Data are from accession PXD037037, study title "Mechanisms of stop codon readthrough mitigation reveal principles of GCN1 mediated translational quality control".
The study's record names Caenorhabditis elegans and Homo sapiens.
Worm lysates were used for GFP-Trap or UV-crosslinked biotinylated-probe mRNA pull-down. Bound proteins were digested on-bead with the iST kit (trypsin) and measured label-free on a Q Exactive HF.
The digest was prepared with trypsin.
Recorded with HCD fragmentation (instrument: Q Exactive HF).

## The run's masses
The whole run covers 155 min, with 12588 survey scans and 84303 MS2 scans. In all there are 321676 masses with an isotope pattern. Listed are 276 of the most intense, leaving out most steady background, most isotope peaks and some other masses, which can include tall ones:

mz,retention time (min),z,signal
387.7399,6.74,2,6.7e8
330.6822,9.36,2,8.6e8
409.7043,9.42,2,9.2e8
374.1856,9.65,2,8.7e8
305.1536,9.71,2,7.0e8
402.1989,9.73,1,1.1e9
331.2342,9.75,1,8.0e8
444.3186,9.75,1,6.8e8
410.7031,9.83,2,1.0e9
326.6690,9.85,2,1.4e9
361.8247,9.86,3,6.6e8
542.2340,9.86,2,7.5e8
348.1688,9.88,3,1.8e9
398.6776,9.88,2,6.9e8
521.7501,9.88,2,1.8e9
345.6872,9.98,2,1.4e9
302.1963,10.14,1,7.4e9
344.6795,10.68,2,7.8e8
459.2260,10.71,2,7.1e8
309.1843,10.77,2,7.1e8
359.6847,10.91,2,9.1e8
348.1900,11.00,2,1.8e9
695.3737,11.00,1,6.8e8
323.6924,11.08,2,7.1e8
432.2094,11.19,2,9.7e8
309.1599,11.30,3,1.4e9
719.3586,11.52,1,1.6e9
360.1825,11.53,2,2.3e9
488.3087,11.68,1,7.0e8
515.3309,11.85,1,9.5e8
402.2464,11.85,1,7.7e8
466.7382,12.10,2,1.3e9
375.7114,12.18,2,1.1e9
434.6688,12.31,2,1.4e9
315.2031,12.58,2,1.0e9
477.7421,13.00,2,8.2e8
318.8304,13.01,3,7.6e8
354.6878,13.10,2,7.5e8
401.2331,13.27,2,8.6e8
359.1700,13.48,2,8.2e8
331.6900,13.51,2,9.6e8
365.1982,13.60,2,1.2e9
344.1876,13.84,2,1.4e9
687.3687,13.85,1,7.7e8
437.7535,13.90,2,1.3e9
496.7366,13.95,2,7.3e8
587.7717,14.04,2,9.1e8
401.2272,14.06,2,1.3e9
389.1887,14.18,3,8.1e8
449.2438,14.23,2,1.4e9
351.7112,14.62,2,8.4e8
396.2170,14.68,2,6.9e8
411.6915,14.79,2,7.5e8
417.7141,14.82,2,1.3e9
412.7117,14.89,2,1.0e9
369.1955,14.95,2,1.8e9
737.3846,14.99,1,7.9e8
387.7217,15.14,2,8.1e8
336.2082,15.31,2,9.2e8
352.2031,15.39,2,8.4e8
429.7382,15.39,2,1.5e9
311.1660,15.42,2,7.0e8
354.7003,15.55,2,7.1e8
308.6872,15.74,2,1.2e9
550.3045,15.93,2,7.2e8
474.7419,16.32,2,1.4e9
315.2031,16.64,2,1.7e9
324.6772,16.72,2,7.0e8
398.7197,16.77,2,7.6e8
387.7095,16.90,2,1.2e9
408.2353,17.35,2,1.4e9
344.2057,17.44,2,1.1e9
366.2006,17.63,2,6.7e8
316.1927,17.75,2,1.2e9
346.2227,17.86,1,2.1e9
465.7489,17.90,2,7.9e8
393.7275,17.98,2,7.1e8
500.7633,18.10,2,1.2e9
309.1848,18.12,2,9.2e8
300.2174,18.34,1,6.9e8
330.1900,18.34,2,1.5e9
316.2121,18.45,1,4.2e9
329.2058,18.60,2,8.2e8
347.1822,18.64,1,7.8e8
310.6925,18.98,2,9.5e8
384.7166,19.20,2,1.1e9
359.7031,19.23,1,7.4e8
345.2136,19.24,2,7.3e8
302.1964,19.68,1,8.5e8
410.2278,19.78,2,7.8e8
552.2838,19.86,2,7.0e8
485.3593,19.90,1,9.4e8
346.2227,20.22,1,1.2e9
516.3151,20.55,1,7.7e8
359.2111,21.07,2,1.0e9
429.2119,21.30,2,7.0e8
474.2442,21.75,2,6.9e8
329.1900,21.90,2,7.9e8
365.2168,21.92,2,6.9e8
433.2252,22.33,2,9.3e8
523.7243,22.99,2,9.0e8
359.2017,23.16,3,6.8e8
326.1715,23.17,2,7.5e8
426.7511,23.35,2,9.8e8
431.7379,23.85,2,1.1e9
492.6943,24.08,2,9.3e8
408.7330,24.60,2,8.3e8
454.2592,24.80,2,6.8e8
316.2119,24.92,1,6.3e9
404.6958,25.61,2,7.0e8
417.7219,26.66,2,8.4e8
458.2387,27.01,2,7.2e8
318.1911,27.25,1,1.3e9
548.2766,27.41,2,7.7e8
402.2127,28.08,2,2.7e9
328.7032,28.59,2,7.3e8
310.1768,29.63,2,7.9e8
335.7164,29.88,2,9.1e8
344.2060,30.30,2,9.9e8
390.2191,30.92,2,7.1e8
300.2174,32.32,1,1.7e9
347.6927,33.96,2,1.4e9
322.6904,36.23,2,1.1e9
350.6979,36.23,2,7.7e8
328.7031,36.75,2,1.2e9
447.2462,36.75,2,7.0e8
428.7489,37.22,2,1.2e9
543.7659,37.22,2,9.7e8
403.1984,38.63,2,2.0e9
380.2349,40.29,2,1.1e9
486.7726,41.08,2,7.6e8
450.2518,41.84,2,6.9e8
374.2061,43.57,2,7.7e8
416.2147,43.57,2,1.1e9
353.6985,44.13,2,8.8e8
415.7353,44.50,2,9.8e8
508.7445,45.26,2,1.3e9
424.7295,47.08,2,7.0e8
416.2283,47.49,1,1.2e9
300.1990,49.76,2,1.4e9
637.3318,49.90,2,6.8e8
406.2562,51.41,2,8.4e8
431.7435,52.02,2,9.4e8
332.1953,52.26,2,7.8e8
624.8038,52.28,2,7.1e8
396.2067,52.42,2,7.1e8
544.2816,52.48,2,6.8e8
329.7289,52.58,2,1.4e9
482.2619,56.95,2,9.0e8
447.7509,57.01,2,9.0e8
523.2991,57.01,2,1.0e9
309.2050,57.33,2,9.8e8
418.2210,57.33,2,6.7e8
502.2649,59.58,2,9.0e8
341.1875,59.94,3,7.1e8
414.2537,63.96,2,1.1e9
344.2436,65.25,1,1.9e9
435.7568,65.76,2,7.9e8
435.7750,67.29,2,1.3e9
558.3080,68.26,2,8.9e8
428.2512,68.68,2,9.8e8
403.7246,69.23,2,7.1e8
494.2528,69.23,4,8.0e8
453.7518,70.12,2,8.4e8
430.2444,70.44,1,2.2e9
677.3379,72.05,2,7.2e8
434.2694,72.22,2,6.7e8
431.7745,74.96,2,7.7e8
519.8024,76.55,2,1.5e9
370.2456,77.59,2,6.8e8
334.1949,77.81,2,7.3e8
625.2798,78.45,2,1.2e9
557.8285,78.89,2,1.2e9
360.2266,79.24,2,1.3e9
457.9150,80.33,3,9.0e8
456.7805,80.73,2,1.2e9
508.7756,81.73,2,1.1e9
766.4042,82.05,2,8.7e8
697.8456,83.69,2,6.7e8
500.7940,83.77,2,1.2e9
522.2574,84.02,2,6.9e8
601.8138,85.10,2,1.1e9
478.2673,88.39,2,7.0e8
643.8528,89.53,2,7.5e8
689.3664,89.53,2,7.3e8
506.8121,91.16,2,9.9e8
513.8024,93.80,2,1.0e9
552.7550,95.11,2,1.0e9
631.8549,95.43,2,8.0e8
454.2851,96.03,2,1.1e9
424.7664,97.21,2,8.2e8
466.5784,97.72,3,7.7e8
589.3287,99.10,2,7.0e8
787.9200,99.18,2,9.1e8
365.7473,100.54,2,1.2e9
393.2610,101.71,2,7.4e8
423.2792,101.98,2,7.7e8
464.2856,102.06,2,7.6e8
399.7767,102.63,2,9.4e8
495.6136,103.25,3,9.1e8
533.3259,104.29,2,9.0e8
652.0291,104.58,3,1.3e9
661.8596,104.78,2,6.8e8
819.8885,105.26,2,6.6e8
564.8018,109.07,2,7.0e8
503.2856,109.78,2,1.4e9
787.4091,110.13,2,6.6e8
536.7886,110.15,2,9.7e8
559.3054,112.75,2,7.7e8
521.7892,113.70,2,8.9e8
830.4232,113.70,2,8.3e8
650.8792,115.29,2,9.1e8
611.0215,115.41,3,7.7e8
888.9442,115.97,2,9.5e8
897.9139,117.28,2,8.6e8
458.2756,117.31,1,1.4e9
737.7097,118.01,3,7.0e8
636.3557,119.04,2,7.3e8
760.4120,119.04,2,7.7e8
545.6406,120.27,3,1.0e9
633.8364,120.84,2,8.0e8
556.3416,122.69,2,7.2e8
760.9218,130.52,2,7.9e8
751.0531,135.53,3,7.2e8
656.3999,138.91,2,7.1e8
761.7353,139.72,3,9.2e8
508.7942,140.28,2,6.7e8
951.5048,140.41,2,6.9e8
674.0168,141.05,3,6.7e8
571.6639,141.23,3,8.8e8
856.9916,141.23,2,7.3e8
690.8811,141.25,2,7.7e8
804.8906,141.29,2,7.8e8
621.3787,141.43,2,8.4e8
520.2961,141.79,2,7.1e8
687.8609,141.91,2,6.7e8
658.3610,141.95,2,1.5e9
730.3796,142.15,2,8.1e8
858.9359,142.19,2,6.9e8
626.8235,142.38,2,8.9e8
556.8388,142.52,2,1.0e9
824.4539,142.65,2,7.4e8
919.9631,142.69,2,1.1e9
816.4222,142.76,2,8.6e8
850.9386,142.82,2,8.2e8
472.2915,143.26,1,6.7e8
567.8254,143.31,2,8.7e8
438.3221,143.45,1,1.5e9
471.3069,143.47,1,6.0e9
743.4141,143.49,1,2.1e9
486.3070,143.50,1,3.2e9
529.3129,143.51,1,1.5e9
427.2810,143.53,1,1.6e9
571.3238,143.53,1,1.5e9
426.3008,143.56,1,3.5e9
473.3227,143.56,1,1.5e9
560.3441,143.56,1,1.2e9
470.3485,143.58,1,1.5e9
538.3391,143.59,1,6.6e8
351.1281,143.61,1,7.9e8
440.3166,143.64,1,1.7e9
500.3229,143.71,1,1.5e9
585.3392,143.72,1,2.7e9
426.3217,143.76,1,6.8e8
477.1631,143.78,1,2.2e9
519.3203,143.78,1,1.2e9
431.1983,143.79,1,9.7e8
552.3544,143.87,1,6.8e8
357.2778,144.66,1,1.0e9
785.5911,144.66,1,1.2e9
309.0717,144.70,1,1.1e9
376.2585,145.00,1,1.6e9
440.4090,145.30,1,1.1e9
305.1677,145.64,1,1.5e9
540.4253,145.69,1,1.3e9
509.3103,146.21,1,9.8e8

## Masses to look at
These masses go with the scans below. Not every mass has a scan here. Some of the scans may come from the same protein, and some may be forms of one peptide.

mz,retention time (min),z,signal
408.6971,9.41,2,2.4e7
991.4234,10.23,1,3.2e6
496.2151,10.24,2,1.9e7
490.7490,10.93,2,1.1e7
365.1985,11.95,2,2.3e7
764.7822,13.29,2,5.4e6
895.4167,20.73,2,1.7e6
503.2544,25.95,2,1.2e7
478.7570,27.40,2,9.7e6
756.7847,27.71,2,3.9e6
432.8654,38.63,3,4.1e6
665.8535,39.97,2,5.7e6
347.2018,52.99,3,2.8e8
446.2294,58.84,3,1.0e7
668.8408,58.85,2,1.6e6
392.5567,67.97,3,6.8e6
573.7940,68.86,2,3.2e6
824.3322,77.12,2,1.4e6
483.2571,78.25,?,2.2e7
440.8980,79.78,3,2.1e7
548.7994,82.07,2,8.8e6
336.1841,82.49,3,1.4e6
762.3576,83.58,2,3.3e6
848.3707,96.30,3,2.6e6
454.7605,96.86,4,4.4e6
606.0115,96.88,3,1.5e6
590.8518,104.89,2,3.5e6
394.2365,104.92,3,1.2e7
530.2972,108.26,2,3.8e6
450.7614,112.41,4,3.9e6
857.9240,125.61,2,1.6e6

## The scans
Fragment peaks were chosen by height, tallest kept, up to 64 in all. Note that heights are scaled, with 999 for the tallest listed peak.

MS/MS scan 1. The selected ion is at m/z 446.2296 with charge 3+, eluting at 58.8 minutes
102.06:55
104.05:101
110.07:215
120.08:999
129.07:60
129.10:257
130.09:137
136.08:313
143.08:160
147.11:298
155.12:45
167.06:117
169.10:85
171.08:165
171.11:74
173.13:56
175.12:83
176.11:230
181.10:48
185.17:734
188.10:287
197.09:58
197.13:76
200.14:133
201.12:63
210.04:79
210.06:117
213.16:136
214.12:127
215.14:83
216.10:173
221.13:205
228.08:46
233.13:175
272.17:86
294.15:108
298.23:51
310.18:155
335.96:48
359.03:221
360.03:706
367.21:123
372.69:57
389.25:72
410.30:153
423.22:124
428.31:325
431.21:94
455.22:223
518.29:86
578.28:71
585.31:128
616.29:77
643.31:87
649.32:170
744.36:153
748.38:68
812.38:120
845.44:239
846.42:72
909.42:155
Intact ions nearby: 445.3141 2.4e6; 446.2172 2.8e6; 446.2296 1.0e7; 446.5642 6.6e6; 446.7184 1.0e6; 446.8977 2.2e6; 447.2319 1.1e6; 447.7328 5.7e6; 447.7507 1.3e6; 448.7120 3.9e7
Annotated peaks:
y1+ +K	147.11
y2+ +M[Oxidation]	294.15
y3+ +H	431.21
y4+ +F	578.28
y5+ +A	649.32
y6+ +Y	812.38
y7+ +P	909.42
y7++	455.22
b2+ +IV	213.16
y1-H2O+	129.10
y1-NH3+	130.09
y3-CH4SO+	367.21
y5-CH4SO+	585.31
y6-CH4SO+	748.38
y7-CH4SO++	423.22
b3-NH3+	310.18
a2+	185.17
internal NT-CO	188.10
internal VN	214.12
internal NT	216.10
internal PYAFH	616.29
imm. M	104.05
imm. H	110.07
imm. F	120.08
imm. Y	136.08
Likeliest peptide: IVNTPYAFHM[Oxidation]K
P(correct): 0.99
Lower-ranked matches: none found
From: Transmembrane 9 superfamily member (CELE_ZK858.6, B3WFW5)

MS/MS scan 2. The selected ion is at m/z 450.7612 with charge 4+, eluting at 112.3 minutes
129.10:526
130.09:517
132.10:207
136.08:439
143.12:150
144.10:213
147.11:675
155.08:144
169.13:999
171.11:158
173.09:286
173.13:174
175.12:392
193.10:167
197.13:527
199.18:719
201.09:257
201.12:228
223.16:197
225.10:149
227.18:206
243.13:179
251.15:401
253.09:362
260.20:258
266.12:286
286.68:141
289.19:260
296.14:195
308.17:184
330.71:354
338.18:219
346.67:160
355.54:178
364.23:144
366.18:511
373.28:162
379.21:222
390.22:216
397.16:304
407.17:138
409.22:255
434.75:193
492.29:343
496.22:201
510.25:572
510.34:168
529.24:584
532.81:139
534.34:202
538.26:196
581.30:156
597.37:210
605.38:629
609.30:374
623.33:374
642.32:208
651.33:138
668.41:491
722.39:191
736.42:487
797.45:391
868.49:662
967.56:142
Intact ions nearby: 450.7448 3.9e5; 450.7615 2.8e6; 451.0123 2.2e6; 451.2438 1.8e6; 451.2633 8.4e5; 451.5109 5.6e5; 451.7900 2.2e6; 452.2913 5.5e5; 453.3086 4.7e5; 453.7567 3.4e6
Annotated peaks:
y1+ +K	147.11
y2+ +I	260.20
y3+ +L	373.28
y4+ +H	510.34
y5+ +S	597.37
y6+ +A	668.41
y7+ +E	797.45
y8+ +A	868.49
y8++	434.75
y9+ +V	967.56
y10++ +P	532.81
y10+++	355.54
b2+ +LI	227.18
b5+ +IHG	534.34
b6+ +A	605.38
b7+ +M	736.42
y1-H2O+	129.10
y1-NH3+	130.09
y7-H2O++	390.22
a2+	199.18
internal HGA	266.12
internal ASH	296.14
internal IHG	308.17
internal SHL	338.18
internal IIH	364.23
internal IHGA	379.21
internal HGAM	397.16
internal ASHL	409.22
Likeliest peptide: LIIHGAMPVAEASHLIK
P(correct): 0.99
Lower-ranked matches: none found
From: Cohesin subunit scc-3 (scc-3, Q19555)

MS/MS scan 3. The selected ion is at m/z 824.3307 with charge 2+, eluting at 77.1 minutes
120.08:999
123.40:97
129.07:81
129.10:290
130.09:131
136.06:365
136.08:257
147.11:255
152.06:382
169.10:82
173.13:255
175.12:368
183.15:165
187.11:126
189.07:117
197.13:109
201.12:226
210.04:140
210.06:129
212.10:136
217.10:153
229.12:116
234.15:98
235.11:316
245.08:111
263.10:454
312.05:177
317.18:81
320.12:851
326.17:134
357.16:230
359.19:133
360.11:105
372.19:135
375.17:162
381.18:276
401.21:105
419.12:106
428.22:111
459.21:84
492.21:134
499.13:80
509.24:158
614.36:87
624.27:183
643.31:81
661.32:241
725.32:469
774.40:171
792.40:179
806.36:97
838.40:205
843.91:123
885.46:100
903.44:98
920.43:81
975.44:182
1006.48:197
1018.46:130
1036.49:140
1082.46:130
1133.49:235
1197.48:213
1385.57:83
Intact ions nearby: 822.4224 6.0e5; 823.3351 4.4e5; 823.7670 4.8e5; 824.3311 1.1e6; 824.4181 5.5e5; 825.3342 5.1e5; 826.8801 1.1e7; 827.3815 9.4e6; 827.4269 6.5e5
Annotated peaks:
y1+ +K	147.11
y2+ +S	234.15
y3+ +M[Oxidation]	381.18
y4+ +Q	509.24
y5+ +D	624.27
y6+ +T	725.32
y7+ +L	838.40
y9+ +DE	1082.46
y10+ +D	1197.48
y12+ +GM	1385.57
b2+ +FD	263.10
b3+ +G	320.12
y1-H2O+	129.10
y1-NH3+	130.09
y3-CH4SO+	317.18
y4-NH3+	492.21
y6-CH4SO+	661.32
y7-CH4SO+	774.40
y8-CH4SO+	903.44
y10-CH4SO+	1133.49
a2+	235.11
internal DDE	360.11
internal DGMD	419.12
imm. F	120.08
Likeliest peptide: FDGMDDELTDQM[Oxidation]SK
P(correct): 0.99
Lower-ranked matches: none found
From: Zinc finger CCCH domain-containing protein 15 homolog (F27D4.4, Q93618)

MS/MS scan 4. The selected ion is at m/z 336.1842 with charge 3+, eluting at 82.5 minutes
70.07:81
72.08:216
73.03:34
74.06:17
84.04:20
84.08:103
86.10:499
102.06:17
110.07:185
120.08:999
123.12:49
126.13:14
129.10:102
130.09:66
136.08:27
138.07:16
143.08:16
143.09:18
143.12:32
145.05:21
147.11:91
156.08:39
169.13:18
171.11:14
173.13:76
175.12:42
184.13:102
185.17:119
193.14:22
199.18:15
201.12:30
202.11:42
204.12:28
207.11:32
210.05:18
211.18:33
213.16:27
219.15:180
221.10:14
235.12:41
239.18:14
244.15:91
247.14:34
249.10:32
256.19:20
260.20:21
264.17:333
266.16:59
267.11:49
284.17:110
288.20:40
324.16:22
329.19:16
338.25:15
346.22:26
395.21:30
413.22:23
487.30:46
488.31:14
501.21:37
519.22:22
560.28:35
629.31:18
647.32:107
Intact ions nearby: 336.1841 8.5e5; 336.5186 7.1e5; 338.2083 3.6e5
Annotated peaks:
y1+ +K	147.11
y1++	74.06
y2+ +H	284.17
y3+ +E	413.22
y3++	207.11
y4+ +F	560.28
y5+ +S	647.32
y5++	324.16
b2+ +FV	247.14
y1-H2O+	129.10
y1-NH3+	130.09
y2-H2O+	266.16
y3-H2O+	395.21
y5-H2O+	629.31
a2+	219.15
internal LS-CO	173.13
internal VL-CO	185.17
internal LS	201.12
internal VL	213.16
internal EH-H2O	249.10
internal EH	267.11
internal SFEH	501.21
imm. V	72.08
imm. E-H2O	84.04
imm. K-NH3	84.08
imm. L/I	86.10
imm. E	102.06
imm. H	110.07
imm. F	120.08
Likeliest peptide: FVLSFEHK
P(correct): 0.99
Lower-ranked matches: none found
From: Nucleolar protein 6 (nol-6, Q95XY4)

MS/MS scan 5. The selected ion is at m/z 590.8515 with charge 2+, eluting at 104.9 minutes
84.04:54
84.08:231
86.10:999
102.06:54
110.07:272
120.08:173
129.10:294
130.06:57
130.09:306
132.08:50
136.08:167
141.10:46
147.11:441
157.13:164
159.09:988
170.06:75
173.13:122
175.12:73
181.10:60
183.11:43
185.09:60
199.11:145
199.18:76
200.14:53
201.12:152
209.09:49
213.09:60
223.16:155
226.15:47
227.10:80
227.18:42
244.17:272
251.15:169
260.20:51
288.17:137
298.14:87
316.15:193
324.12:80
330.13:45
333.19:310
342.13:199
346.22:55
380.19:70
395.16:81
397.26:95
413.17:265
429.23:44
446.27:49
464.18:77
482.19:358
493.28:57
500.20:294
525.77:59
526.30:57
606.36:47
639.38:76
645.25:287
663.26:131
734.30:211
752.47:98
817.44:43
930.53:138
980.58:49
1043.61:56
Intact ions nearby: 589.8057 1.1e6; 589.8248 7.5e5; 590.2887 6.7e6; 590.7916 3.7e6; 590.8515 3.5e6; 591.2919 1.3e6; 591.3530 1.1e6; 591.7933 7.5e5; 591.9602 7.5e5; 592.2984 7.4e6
Annotated peaks:
y1+ +K	147.11
y2+ +L	260.20
y3+ +H	397.26
y4+ +E	526.30
y5+ +L	639.38
y6+ +I	752.47
y8+ +DI	980.58
b2+ +LS	201.12
b3+ +D	316.15
b4+ +I	429.23
y1-H2O+	129.10
y1-NH3+	130.09
b2-H2O+	183.11
b3-H2O+	298.14
a2+	173.13
internal LEH	380.19
imm. E-H2O	84.04
imm. K-NH3	84.08
imm. L/I	86.10
imm. E	102.06
imm. H	110.07
Likeliest peptide: LSDIILEHLK
P(correct): 0.99
Lower-ranked matches: none found
From: Ig-like domain-containing protein (mrps-27, G5ECC9)
Apparently also in the isolation window: HLLELIESAR (2+, m/z 590.84): y1+ 175.12, b2+ 251.15, b4+ 493.28, b5+ 606.36, y7+ 817.44, y8+ 930.53, y9+ 1043.61

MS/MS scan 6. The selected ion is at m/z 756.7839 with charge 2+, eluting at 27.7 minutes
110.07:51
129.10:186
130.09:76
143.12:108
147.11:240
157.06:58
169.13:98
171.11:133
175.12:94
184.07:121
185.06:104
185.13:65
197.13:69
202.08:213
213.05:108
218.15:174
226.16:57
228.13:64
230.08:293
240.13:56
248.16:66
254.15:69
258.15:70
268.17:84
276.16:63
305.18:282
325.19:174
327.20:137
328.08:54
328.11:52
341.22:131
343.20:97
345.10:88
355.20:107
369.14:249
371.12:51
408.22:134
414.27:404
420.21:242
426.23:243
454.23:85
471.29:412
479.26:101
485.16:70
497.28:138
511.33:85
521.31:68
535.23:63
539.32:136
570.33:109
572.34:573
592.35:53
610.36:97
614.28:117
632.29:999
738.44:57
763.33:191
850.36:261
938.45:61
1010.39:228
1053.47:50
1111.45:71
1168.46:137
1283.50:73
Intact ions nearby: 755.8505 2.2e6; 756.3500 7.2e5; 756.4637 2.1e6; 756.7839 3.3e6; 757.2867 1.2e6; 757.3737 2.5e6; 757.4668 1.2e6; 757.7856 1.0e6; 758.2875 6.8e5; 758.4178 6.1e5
Annotated peaks:
y1+ +K	147.11
y2+ +T	248.16
y3+ +G	305.18
y4+ +D	420.21
y5+ +D	535.23
y6+ +P	632.29
y7+ +M	763.33
y8+ +S	850.36
y9+ +C[Carbamidomethyl]	1010.39
y10+ +T	1111.45
y11+ +G	1168.46
y12+ +D	1283.50
b2+ +ND	230.08
b3+ +D	345.10
y1-H2O+	129.10
y1-NH3+	130.09
y6-H2O+	614.28
b2-NH3+	213.05
b3-NH3+	328.08
b5-H2O+	485.16
a2+	202.08
internal PDD	328.11
Likeliest peptide: NDDGTC[Carbamidomethyl]SMPDDGTK
P(correct): 0.99
Lower-ranked matches: none found
From: Transmembrane 9 superfamily member (CELE_ZK858.6, B3WFW5)

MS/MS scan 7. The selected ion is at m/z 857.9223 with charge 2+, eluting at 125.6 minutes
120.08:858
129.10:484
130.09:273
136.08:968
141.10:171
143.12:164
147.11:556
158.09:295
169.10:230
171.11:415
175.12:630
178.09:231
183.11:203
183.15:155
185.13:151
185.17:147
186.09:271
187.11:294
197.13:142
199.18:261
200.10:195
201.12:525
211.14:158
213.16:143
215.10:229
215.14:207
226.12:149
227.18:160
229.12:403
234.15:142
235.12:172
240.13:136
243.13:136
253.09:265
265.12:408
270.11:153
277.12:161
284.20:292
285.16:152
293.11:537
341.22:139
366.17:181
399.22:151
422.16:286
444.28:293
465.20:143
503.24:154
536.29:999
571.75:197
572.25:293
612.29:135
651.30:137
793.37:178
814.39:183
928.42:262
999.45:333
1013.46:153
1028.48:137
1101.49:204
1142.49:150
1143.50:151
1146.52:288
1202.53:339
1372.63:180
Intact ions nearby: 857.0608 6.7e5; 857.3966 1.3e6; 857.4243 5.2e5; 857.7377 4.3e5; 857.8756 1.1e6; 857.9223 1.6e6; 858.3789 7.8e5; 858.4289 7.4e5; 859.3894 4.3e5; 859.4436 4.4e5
Annotated peaks:
y1+ +R	175.12
y8+	1101.49
y9+ +T	1202.53
y11+ +GI	1372.63
b2+ +EV	229.12
b4+ +LG	399.22
y1-NH3+	158.09
a2+	201.12
internal LGI	284.20
internal YEE	422.16
imm. F	120.08
imm. Y	136.08
Likeliest peptide: EVLGITYEEFETQR as its M+1 isotope
P(correct): 0.55
Lower-ranked matches: none found
From: RAVE complex protein Rav1 C-terminal domain-containing protein (rbc-1, A0A4V0IKJ4), if the peptide is right

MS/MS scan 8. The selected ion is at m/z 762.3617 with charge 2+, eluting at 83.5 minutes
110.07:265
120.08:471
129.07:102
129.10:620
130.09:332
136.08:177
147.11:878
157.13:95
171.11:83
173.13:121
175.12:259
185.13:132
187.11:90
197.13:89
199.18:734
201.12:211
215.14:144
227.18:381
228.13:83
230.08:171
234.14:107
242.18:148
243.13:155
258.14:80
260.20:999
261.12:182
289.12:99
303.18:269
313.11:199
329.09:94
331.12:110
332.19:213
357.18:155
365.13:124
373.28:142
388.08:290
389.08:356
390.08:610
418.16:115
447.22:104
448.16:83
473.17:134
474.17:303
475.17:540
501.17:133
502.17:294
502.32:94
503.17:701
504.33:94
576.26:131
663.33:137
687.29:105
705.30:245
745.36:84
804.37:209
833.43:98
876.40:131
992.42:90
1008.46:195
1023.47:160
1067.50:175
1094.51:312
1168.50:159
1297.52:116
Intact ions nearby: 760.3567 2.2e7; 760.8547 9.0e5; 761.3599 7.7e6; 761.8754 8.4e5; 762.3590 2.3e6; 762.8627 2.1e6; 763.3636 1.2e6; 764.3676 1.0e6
Annotated peaks:
y1+ +K	147.11
y3+ +GQ	332.19
y4+ +D	447.22
y5+ +E	576.26
y6+ +E	705.30
y7+ +V	804.37
y9+ +GF	1008.46
y10+ +C[Carbamidomethyl]	1168.50
y11+ +E	1297.52
b2+ +LL	227.18
y1-H2O+	129.10
y1-NH3+	130.09
y2-NH3+	258.14
y6-H2O+	687.29
a2+	199.18
internal C[Carbamidomethyl]GF	365.13
imm. F	120.08
Likeliest peptide: LLEC[Carbamidomethyl]GFVEEDGQK
P(correct): 0.99
Lower-ranked matches: none found
From: PDZ and LIM domain protein Zasp (alp-1, G5EFL5)

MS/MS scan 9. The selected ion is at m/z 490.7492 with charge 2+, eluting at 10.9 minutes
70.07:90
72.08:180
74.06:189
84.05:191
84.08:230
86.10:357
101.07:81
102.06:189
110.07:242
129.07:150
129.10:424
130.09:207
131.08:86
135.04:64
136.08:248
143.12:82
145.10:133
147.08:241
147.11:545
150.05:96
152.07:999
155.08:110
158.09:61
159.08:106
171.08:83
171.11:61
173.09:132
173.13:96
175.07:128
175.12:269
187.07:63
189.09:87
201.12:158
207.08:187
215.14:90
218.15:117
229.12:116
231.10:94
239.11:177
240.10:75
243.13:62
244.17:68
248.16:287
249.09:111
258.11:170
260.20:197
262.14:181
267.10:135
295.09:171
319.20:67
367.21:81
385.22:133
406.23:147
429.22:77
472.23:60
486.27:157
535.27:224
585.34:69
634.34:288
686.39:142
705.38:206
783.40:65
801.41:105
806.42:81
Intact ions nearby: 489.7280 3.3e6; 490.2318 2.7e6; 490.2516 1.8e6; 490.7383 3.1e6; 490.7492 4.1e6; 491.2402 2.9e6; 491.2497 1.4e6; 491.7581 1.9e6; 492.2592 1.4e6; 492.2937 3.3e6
Annotated peaks:
y1+ +K	147.11
y2+ +A	218.15
y3+ +T	319.20
y4+ +S	406.23
y5+ +E	535.27
y6+ +V	634.34
y7+ +A	705.38
y8+ +T	806.42
b2+ +SS	175.07
y1-H2O+	129.10
y1-NH3+	130.09
y2-NH3+	201.12
b3-H2O+	258.11
a2+	147.08
imm. V	72.08
imm. T	74.06
imm. E-H2O	84.05
imm. K-NH3	84.08
imm. E	102.06
Likeliest peptide: SSTAVESTAK
P(correct): 0.99
Lower-ranked matches: none found
From: Zinc finger CCCH domain-containing protein 15 homolog (F27D4.4, Q93618)

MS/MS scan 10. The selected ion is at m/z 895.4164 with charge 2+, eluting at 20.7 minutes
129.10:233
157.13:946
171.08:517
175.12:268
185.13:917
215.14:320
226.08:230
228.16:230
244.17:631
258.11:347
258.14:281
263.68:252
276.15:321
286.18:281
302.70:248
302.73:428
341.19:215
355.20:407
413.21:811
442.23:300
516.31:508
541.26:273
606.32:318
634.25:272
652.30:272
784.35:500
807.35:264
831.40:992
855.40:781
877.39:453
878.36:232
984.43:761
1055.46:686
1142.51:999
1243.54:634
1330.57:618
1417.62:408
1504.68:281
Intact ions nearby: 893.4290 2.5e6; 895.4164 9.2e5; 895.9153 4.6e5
Annotated peaks:
y2+ +EK	276.15
y3+ +H	413.21
y4+ +Q	541.26
y6+ +DQ	784.35
y7+ +A	855.40
y8+ +E	984.43
y9+ +A	1055.46
y10+ +S	1142.51
y11+ +T	1243.54
y12+ +S	1330.57
y13+ +S	1417.62
y14+ +S	1504.68
b2+ +AL	185.13
b3+ +T	286.18
y1-H2O+	129.10
y2-H2O+	258.14
y5-NH3+	652.30
b4-H2O+	355.20
b5-H2O+	442.23
a2+	157.13
internal LT	215.14
Likeliest peptide: ALTSSSTSAEADQQHEK
P(correct): 0.99
Lower-ranked matches: none found
From: Nucleolar protein 6 (nol-6, Q95XY4)

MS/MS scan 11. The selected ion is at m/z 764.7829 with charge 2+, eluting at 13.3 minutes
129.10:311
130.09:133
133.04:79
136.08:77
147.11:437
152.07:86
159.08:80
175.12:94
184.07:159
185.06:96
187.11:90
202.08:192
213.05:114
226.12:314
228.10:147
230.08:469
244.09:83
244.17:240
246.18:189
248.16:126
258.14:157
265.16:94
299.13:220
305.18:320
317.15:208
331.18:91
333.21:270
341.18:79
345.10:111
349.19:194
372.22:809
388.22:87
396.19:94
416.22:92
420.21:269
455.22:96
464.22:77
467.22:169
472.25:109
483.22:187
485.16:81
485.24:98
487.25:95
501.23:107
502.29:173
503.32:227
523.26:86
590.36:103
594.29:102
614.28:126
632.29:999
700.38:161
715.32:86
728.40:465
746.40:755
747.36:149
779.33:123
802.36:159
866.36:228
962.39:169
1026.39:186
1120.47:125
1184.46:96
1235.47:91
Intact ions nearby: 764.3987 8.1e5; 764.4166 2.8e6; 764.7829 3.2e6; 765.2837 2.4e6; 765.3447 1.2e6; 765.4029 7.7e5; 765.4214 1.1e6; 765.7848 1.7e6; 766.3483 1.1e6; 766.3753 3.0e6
Compared with scan 6, this peptide measures about 16.00 Da heavier. Shared peaks include that scan's b2+, b3+, y1+, y2+, y3+, y4+ and y6+. Shifted by that mass: that scan's y7+ to 779.33, y8+ to 866.36, y9+ to 1026.39, y11+ to 1184.46.
Annotated peaks:
y1+ +K	147.11
y2+ +T	248.16
y3+ +G	305.18
y4+ +D	420.21
y6+ +PD	632.29
y7+ +M[Oxidation]	779.33
y8+ +S	866.36
y9+ +C[Carbamidomethyl]	1026.39
y11+ +GT	1184.46
b2+ +ND	230.08
b3+ +D	345.10
y1-H2O+	129.10
y1-NH3+	130.09
y6-H2O+	614.28
y7-CH4SO+	715.32
y8-CH4SO+	802.36
y9-CH4SO+	962.39
y11-CH4SO+	1120.47
b2-NH3+	213.05
b5-H2O+	485.16
a2+	202.08
imm. C(cam)	133.04
Likeliest peptide: NDDGTC[Carbamidomethyl]SM[Oxidation]PDDGTK
P(correct): 0.99
Lower-ranked matches: none found
From: Transmembrane 9 superfamily member (CELE_ZK858.6, B3WFW5)

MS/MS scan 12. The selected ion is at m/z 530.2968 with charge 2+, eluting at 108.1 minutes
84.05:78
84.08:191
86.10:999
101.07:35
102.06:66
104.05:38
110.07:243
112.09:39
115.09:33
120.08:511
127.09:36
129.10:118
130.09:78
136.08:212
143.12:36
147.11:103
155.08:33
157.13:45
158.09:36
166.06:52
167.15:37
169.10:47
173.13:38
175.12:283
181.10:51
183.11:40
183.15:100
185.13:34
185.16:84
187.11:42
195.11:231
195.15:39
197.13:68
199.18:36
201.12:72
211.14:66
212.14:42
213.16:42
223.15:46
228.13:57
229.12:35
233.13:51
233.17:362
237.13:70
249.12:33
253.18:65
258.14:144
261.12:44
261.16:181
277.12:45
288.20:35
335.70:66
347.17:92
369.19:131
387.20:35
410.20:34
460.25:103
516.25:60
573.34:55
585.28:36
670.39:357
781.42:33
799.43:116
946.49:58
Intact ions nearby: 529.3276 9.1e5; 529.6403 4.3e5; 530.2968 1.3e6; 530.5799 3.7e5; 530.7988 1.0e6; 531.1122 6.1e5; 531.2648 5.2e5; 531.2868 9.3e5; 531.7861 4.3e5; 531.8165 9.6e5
Annotated peaks:
y1+ +R	175.12
y3+ +GD	347.17
y4+ +L	460.25
y5+ +I	573.34
y6+ +P	670.39
y6++	335.70
y7+ +E	799.43
b2+ +IF	261.16
y1-NH3+	158.09
y7-H2O+	781.42
a2+	233.17
internal PI-CO	183.15
internal PI	211.14
internal FE-CO	249.12
internal FE	277.12
imm. E-H2O	84.05
imm. L/I	86.10
imm. E	102.06
imm. R-NH3	112.09
imm. F	120.08
Likeliest peptide: IFEPILGDR
P(correct): 0.99
Lower-ranked matches: none found
From: DNA polymerase delta catalytic subunit (F10C2.4, P90829)

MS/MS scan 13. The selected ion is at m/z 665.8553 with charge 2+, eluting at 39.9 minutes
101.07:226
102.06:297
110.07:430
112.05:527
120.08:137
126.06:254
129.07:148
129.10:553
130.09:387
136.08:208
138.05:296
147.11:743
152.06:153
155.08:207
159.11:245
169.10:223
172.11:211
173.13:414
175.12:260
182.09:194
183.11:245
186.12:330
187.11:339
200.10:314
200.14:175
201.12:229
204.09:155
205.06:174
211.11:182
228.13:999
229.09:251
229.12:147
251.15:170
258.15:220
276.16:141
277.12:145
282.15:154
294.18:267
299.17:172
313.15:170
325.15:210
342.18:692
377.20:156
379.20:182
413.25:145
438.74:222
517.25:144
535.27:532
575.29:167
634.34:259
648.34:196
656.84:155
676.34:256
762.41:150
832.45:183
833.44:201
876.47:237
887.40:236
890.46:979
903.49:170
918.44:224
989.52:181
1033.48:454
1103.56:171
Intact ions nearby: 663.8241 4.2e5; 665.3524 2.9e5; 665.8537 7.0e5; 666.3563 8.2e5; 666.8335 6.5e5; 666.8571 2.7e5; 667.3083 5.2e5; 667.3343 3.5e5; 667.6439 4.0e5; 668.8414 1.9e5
Annotated peaks:
y1+ +K	147.11
y3+ +TE	377.20
y5+ +GT	535.27
y6+ +V	634.34
y7+ +Q	762.41
y8+ +A	833.44
y9+ +G	890.46
y10+ +V	989.52
y11+ +N	1103.56
b2+ +LN	228.13
b3+ +N	342.18
y1-H2O+	129.10
y1-NH3+	130.09
y2-H2O+	258.15
b2-NH3+	211.11
b3-NH3+	325.15
a2+	200.14
precursor-H2O++	656.84
internal AQV	299.17
imm. Q	101.07
imm. E	102.06
Likeliest peptide: LNNVGAQVGTTEK
P(correct): 0.99
Lower-ranked matches: none found
From: RAVE complex protein Rav1 C-terminal domain-containing protein (rbc-1, A0A4V0IKJ4)
Apparently also in the isolation window: VSIDNQTGSHFK (2+, m/z 666.83): b2+ 187.11, y2+ 294.18, y5+ 575.29, y6+ 676.34, y8+ 918.44, y9+ 1033.48

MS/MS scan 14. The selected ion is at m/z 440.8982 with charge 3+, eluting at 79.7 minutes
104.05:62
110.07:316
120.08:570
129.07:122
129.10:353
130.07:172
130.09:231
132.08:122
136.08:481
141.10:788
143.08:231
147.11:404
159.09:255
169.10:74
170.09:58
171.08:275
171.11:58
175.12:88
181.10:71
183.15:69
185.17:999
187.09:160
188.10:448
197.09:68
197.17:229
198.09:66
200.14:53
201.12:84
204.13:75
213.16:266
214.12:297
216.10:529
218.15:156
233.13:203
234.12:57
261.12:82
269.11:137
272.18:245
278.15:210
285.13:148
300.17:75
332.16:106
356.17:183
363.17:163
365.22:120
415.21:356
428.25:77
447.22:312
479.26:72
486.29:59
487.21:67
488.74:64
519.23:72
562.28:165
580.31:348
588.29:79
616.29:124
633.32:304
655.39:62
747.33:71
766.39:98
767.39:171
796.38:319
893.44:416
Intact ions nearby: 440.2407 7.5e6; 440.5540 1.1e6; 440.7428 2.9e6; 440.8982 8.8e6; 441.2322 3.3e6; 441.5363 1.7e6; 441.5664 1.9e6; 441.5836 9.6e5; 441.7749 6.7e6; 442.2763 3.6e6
Relative to scan 1, this peptide measures about 15.99 Da lighter. The peaks in common include that scan's b2+ and y1+. Shifted by that mass: scan 1's y2+ to 278.15, y3+ to 415.21, y4+ to 562.28, y5+ to 633.32, y6+ to 796.38.
Annotated peaks:
y1+ +K	147.11
y2+ +M	278.15
y3+ +H	415.21
y4+ +F	562.28
y5+ +A	633.32
y6+ +Y	796.38
y7+ +P	893.44
y7++	447.22
b2+ +IV	213.16
b4+ +NT	428.25
y1-H2O+	129.10
y1-NH3+	130.09
y2-NH3+	261.12
y5-NH3+	616.29
y8-H2O++	488.74
a2+	185.17
internal NT-CO	188.10
internal NT-H2O	198.09
internal VN	214.12
internal NT	216.10
internal HM	269.11
internal FH	285.13
internal PYA	332.16
internal AFH	356.17
internal AFHM	487.21
internal YAFH	519.23
internal PYAFHM	747.33
imm. M	104.05
imm. H	110.07
imm. F	120.08
imm. Y	136.08
Likeliest peptide: IVNTPYAFHMK
P(correct): 0.99
Lower-ranked matches: none found
From: Transmembrane 9 superfamily member (CELE_ZK858.6, B3WFW5)

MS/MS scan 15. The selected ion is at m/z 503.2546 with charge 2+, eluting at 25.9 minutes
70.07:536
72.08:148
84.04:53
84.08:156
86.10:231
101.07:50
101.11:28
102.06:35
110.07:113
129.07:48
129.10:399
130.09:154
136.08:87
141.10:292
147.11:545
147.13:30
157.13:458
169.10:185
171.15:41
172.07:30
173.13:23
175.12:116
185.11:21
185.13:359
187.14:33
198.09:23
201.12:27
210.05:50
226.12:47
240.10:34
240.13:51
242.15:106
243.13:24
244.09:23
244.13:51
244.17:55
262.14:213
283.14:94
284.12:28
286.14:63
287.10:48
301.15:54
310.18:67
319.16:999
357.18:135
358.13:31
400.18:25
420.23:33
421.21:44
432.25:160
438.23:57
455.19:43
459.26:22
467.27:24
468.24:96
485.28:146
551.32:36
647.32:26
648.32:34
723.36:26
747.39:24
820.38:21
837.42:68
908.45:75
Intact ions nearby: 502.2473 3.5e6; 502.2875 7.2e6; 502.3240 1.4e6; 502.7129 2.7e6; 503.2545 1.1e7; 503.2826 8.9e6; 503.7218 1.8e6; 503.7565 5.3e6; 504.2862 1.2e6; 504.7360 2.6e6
Annotated peaks:
y1+ +K	147.11
y2+ +Y	310.18
y3+ +Q	438.23
y4+ +I	551.32
y6+ +GD	723.36
y7+ +N	837.42
y8+ +A	908.45
b2+ +PA	169.10
b3+ +N	283.14
b5+ +GD	455.19
y1-H2O+	129.10
y1-NH3+	130.09
y3-H2O+	420.23
y3-NH3+	421.21
y7-NH3+	820.38
a2+	141.10
internal GDI	286.14
internal NGD	287.10
internal DIQ	357.18
internal ANGD	358.13
imm. P	70.07
imm. Q-NH3	84.04
imm. K-NH3	84.08
imm. L/I	86.10
imm. Q	101.07
imm. K	101.11
imm. Y	136.08
Likeliest peptide: PANGDIQYK
P(correct): 0.99
Lower-ranked matches: none found
From: Transmembrane 9 superfamily member (CELE_ZK858.6, B3WFW5)

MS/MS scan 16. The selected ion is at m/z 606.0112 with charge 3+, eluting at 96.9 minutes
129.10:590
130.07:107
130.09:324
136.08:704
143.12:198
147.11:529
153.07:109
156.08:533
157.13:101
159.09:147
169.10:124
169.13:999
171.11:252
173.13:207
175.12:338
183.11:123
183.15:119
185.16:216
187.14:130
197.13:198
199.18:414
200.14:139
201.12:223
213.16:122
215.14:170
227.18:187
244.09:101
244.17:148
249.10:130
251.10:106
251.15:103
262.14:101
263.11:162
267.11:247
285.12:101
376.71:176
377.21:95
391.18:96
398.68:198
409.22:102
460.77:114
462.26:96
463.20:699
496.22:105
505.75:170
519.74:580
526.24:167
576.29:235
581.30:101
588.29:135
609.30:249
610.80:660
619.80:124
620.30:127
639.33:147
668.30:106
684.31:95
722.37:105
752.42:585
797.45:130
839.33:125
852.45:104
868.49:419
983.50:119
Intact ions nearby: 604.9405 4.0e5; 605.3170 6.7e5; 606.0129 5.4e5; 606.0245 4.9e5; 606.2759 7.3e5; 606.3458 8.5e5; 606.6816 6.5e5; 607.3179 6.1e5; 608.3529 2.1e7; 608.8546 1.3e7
Compared with scan 2, this peptide measures about 16.00 Da heavier. Recurring here: that scan's b2+, y1+, y7+ and y8+. Shifted by that mass: scan 2's b7+ to 752.42.
Annotated peaks:
y1+ +K	147.11
y3++ +LI	187.14
y7+	797.45
y8+ +A	868.49
b2+ +LI	227.18
b7+	752.42
b7++	376.71
b14++	722.37
y1-H2O+	129.10
y1-NH3+	130.09
a2+	199.18
Likeliest peptide: LIIHGAM[Oxidation]PVAEASHLIK
P(correct): 0.90
Lower-ranked matches: none found
From: Cohesin subunit scc-3 (scc-3, Q19555)

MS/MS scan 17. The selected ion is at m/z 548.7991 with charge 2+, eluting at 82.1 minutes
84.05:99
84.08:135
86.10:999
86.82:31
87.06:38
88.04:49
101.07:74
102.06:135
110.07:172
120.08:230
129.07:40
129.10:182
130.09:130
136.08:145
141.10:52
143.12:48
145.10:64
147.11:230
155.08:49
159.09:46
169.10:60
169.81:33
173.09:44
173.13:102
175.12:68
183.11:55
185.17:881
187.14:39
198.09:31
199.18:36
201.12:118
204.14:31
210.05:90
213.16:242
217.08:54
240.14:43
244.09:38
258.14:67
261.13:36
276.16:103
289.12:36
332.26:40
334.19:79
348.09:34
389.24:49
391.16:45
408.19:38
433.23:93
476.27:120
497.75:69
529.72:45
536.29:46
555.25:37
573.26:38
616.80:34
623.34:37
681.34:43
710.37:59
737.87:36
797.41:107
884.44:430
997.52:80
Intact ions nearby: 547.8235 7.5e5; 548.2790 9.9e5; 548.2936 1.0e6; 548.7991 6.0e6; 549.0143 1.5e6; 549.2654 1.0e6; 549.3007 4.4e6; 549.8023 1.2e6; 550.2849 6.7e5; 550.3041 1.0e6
Annotated peaks:
y1+ +K	147.11
y2+ +E	276.16
y3+ +L	389.24
y4+ +S	476.27
y5+ +F	623.34
y6+ +S	710.37
y7+ +S	797.41
y8+ +S	884.44
y9+ +L	997.52
b2+ +VL	213.16
y1-H2O+	129.10
y1-NH3+	130.09
y2-H2O+	258.14
a2+	185.17
internal LS-CO	173.13
internal LS-H2O	183.11
internal LS	201.12
imm. E-H2O	84.05
imm. K-NH3	84.08
imm. L/I	86.10
imm. E	102.06
imm. F	120.08
Likeliest peptide: VLSSSFSLEK
P(correct): 0.99
Lower-ranked matches: none found
From: Ig-like domain-containing protein (mrps-27, G5ECC9)

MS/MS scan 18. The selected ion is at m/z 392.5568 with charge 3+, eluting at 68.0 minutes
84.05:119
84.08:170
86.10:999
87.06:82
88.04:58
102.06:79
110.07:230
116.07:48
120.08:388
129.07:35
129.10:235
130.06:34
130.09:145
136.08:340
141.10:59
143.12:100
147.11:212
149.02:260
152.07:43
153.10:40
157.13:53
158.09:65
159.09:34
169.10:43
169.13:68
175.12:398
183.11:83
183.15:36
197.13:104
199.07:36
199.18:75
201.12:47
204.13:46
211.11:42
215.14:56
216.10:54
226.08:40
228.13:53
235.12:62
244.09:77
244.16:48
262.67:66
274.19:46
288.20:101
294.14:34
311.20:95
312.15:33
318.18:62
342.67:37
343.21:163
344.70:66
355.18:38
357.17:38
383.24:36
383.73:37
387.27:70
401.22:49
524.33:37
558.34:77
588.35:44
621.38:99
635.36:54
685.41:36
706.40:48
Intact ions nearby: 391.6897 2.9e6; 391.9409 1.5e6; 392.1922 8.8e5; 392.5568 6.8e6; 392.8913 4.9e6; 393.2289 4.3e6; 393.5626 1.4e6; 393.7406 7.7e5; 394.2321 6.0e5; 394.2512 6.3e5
Annotated peaks: no assignments
Likeliest peptide: unassigned

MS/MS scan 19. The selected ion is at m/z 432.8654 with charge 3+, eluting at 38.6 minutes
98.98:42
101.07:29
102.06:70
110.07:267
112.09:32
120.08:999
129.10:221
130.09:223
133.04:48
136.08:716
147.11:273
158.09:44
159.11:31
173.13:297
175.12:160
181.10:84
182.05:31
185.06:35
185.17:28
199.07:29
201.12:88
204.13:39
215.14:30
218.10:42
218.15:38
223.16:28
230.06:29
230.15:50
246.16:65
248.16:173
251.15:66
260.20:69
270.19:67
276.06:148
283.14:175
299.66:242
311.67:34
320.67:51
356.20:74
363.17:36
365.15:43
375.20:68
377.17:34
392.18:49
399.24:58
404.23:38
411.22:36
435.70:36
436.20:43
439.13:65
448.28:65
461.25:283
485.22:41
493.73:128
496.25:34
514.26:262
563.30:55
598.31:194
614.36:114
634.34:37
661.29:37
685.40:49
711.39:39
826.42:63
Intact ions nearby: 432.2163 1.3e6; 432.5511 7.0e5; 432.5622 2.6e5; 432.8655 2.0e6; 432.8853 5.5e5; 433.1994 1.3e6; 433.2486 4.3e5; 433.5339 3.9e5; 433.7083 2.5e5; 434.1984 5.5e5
Annotated peaks:
y1+ +R	175.12
y3+ +TQ	404.23
y4+ +G	461.25
y5+ +H	598.31
y5++	299.66
y6+ +I	711.39
y6++	356.20
y7+ +D	826.42
y8++ +C[Carbamidomethyl]	493.73
y1-NH3+	158.09
y8-NH3++	485.22
a2+	283.14
internal IH-CO	223.16
internal IH	251.15
internal C[Carbamidomethyl]D	276.06
internal YC[Carbamidomethyl]D	439.13
imm. Q	101.07
imm. H	110.07
imm. R-NH3	112.09
imm. F	120.08
imm. C(cam)	133.04
imm. Y	136.08
Likeliest peptide: FYC[Carbamidomethyl]DIHGTQR
P(correct): 0.99
Lower-ranked matches: none found
From: PDZ and LIM domain protein Zasp (alp-1, G5EFL5)

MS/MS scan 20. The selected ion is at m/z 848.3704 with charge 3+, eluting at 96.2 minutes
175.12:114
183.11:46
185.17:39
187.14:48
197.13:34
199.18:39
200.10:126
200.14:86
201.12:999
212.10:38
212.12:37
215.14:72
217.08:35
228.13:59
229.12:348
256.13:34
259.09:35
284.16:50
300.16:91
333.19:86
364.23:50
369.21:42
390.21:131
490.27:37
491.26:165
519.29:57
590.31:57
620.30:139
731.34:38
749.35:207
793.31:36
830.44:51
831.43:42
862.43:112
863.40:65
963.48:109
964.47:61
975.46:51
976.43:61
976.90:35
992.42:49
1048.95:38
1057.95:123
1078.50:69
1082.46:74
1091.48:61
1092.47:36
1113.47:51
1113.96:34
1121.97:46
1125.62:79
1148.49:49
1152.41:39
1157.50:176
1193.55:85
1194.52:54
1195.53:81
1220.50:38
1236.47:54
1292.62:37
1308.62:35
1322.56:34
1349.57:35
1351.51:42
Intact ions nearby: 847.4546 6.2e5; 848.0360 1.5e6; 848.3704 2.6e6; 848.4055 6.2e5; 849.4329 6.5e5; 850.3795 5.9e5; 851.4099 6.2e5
Annotated peaks:
y2+ +WK	333.19
y3+ +G	390.21
y4+ +T	491.26
y5+ +E	620.30
y6+ +E	749.35
y7+ +L	862.43
y8+ +T	963.48
y9+ +D	1078.50
y10+ +D	1193.55
y11+ +E	1322.56
y16++	976.43
y17++ +Y	1057.95
y18++ +Q	1121.97
y19++ +A	1157.50
b2+ +DI	229.12
b3+ +A	300.16
b9+	1091.48
b10+ +E	1220.50
b11+ +E	1349.57
y6-H2O+	731.34
y17-H2O++	1048.95
y18-NH3++	1113.47
y19-H2O++	1148.49
a2+	201.12
internal TL-CO	187.14
internal TL-H2O	197.13
internal AQ	200.10
internal TL	215.14
internal DT	217.08
internal EE	259.09
Likeliest peptide: DIAQYNRDDEEDDTLEETGWK as its M+1 isotope
P(correct): 0.99
Lower-ranked matches: none found
From: Transmembrane 9 superfamily member (CELE_ZK858.6, B3WFW5)

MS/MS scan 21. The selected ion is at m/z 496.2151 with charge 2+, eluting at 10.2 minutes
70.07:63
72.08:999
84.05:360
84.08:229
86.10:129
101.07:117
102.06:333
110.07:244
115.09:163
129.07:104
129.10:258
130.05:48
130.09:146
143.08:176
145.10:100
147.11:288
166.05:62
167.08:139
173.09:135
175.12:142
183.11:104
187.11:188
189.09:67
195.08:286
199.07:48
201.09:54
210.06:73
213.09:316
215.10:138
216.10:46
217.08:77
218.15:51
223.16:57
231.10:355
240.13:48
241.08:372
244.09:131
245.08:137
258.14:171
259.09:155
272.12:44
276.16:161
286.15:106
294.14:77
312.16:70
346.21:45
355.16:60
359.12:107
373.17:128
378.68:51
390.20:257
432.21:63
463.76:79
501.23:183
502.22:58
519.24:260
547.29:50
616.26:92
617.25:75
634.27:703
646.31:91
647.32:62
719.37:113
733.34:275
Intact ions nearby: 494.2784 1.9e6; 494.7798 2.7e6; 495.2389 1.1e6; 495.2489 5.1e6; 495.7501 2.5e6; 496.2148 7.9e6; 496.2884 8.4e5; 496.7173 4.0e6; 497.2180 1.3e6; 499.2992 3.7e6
Annotated peaks:
y1+ +K	147.11
y2+ +E	276.16
y3+ +N	390.20
y4+ +E	519.24
y5+ +D	634.27
y6+ +V	733.34
b2+ +EE	259.09
y1-H2O+	129.10
y1-NH3+	130.09
y2-H2O+	258.14
y3-NH3+	373.17
y4-H2O+	501.23
y4-NH3+	502.22
y5-H2O+	616.26
y5-NH3+	617.25
b2-H2O+	241.08
a1+	102.06
a2+	231.10
internal VD-CO	187.11
internal VD	215.10
internal EN-CO	216.10
internal DE-CO	217.08
internal EN	244.09
internal DE	245.08
internal DEN	359.12
imm. V	72.08
imm. E-H2O	84.05
imm. K-NH3	84.08
Likeliest peptide: EEVDENEK
P(correct): 0.99
Lower-ranked matches: none found
From: Zinc finger CCCH domain-containing protein 15 homolog (F27D4.4, Q93618)

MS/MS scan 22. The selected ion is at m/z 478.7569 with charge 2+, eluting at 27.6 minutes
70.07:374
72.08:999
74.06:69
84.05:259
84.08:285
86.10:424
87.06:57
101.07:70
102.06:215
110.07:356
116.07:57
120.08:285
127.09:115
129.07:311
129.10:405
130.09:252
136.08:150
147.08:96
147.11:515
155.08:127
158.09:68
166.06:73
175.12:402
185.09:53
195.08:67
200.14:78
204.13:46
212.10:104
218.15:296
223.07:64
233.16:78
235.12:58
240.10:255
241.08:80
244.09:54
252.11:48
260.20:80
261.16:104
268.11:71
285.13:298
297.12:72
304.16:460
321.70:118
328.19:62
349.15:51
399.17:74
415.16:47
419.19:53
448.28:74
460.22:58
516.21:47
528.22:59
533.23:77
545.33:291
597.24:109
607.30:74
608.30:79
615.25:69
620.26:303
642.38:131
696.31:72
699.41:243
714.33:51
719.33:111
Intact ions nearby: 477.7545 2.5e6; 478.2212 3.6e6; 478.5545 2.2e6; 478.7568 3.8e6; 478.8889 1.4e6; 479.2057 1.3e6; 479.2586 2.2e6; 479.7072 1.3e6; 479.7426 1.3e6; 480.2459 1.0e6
Annotated peaks:
y1+ +K	147.11
y2+ +I	260.20
y4+ +ST	448.28
y5+ +P	545.33
y6+ +P	642.38
y6++	321.70
y7+ +G	699.41
y1-H2O+	129.10
y1-NH3+	130.09
b2-H2O+	240.10
b2-NH3+	241.08
b3-H2O+	297.12
a1+	102.06
imm. P	70.07
imm. T	74.06
imm. E-H2O	84.05
imm. K-NH3	84.08
imm. L/I	86.10
imm. Q	101.07
Likeliest peptide: EQGPPSTIK
P(correct): 0.99
Lower-ranked matches: none found
From: Calcium/calmodulin-dependent protein kinase type II (unc-43, O62305)

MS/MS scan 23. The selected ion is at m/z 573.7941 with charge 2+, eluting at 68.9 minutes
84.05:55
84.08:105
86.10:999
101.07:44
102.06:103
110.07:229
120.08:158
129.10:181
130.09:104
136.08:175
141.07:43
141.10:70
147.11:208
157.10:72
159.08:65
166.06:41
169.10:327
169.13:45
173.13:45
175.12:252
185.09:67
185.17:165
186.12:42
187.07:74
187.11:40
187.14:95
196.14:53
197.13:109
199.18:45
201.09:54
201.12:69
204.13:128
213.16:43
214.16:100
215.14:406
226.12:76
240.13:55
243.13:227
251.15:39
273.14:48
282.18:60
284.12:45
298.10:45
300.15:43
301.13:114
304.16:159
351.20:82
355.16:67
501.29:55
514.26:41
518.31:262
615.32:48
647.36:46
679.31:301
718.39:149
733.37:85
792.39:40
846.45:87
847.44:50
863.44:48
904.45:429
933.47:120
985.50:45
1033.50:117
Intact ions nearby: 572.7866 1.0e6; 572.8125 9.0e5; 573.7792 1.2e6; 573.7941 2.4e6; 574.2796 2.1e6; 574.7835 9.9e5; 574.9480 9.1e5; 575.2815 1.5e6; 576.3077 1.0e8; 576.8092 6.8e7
Annotated peaks:
y1+ +R	175.12
y4+ +PFV	518.31
y5+ +E	647.36
y6+ +A	718.39
y8+ +GE	904.45
y9+ +E	1033.50
b2+ +IE	243.13
b3+ +G	300.15
y4-NH3+	501.29
a2+	215.14
internal EG-CO	159.08
internal EG	187.07
internal EA	201.09
imm. E-H2O	84.05
imm. L/I	86.10
imm. E	102.06
imm. F	120.08
Likeliest peptide: IEGEAEPFVR
P(correct): 0.99
Lower-ranked matches: none found
From: DNA polymerase delta catalytic subunit (F10C2.4, P90829)

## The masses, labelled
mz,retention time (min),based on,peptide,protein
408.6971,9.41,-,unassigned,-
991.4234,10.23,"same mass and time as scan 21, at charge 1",EEVDENEK,F27D4.4
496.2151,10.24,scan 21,EEVDENEK,F27D4.4
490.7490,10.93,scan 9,SSTAVESTAK,F27D4.4
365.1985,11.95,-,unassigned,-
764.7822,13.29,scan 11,NDDGTC[Carbamidomethyl]SM[Oxidation]PDDGTK,Transmembrane 9 superfamily member (B3WFW5)
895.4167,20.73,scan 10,ALTSSSTSAEADQQHEK,nol-6
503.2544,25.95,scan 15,PANGDIQYK,Transmembrane 9 superfamily member (B3WFW5)
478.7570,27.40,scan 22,EQGPPSTIK,unc-43
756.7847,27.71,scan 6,NDDGTC[Carbamidomethyl]SMPDDGTK,Transmembrane 9 superfamily member (B3WFW5)
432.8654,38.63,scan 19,FYC[Carbamidomethyl]DIHGTQR,alp-1
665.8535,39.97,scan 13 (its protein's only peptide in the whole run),LNNVGAQVGTTEK,rbc-1 (rests on one peptide)
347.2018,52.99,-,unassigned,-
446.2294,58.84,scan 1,IVNTPYAFHM[Oxidation]K,Transmembrane 9 superfamily member (B3WFW5)
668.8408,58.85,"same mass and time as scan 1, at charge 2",IVNTPYAFHM[Oxidation]K,Transmembrane 9 superfamily member (B3WFW5)
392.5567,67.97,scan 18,unassigned,-
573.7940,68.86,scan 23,IEGEAEPFVR,F10C2.4
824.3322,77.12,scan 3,FDGMDDELTDQM[Oxidation]SK,F27D4.4
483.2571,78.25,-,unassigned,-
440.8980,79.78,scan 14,IVNTPYAFHMK,Transmembrane 9 superfamily member (B3WFW5)
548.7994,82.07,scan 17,VLSSSFSLEK,mrps-27
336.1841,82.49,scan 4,FVLSFEHK,nol-6
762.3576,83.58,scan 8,LLEC[Carbamidomethyl]GFVEEDGQK,alp-1
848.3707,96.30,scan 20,DIAQYNRDDEEDDTLEETGWK as its M+1 isotope,Transmembrane 9 superfamily member (B3WFW5)
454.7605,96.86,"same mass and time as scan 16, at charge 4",LIIHGAM[Oxidation]PVAEASHLIK,scc-3
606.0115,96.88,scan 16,LIIHGAM[Oxidation]PVAEASHLIK,scc-3
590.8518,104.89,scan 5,LSDIILEHLK,mrps-27
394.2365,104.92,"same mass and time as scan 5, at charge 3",LSDIILEHLK,mrps-27
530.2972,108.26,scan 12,IFEPILGDR,F10C2.4
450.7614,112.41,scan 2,LIIHGAMPVAEASHLIK,scc-3
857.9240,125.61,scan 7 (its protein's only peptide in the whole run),EVLGITYEEFETQR as its M+1 isotope (uncertain),"rbc-1, if the peptide is right (rests on one peptide)"

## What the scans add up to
- Scans 1, 6, 11, 14, 15 and 20: 4 peptides of Transmembrane 9 superfamily member (CELE_ZK858.6, B3WFW5). These scans cover residues 101-109, 122-132, 238-251 and 322-342 of its 656 residues.
- Scans 3, 9 and 21: 3 peptides of Zinc finger CCCH domain-containing protein 15 homolog (F27D4.4, Q93618). These scans cover residues 307-314 and 325-348 of its 374 residues.
- Scans 4 and 10: 2 peptides of Nucleolar protein 6 (nol-6, Q95XY4). These scans cover residues 406-413 and 537-553 of its 1035 residues.
- Scans 5 and 17: 2 peptides of Ig-like domain-containing protein (mrps-27, G5ECC9). These scans cover residues 24-33 and 322-331 of its 424 residues.
- Scans 8 and 19: 2 peptides of PDZ and LIM domain protein Zasp (alp-1, G5EFL5). These scans cover residues 265-274 and 1286-1298 of its 1424 residues.
- Scans 12 and 23: 2 peptides of DNA polymerase delta catalytic subunit (F10C2.4, P90829). These scans cover residues 313-322 and 939-947 of its 1081 residues.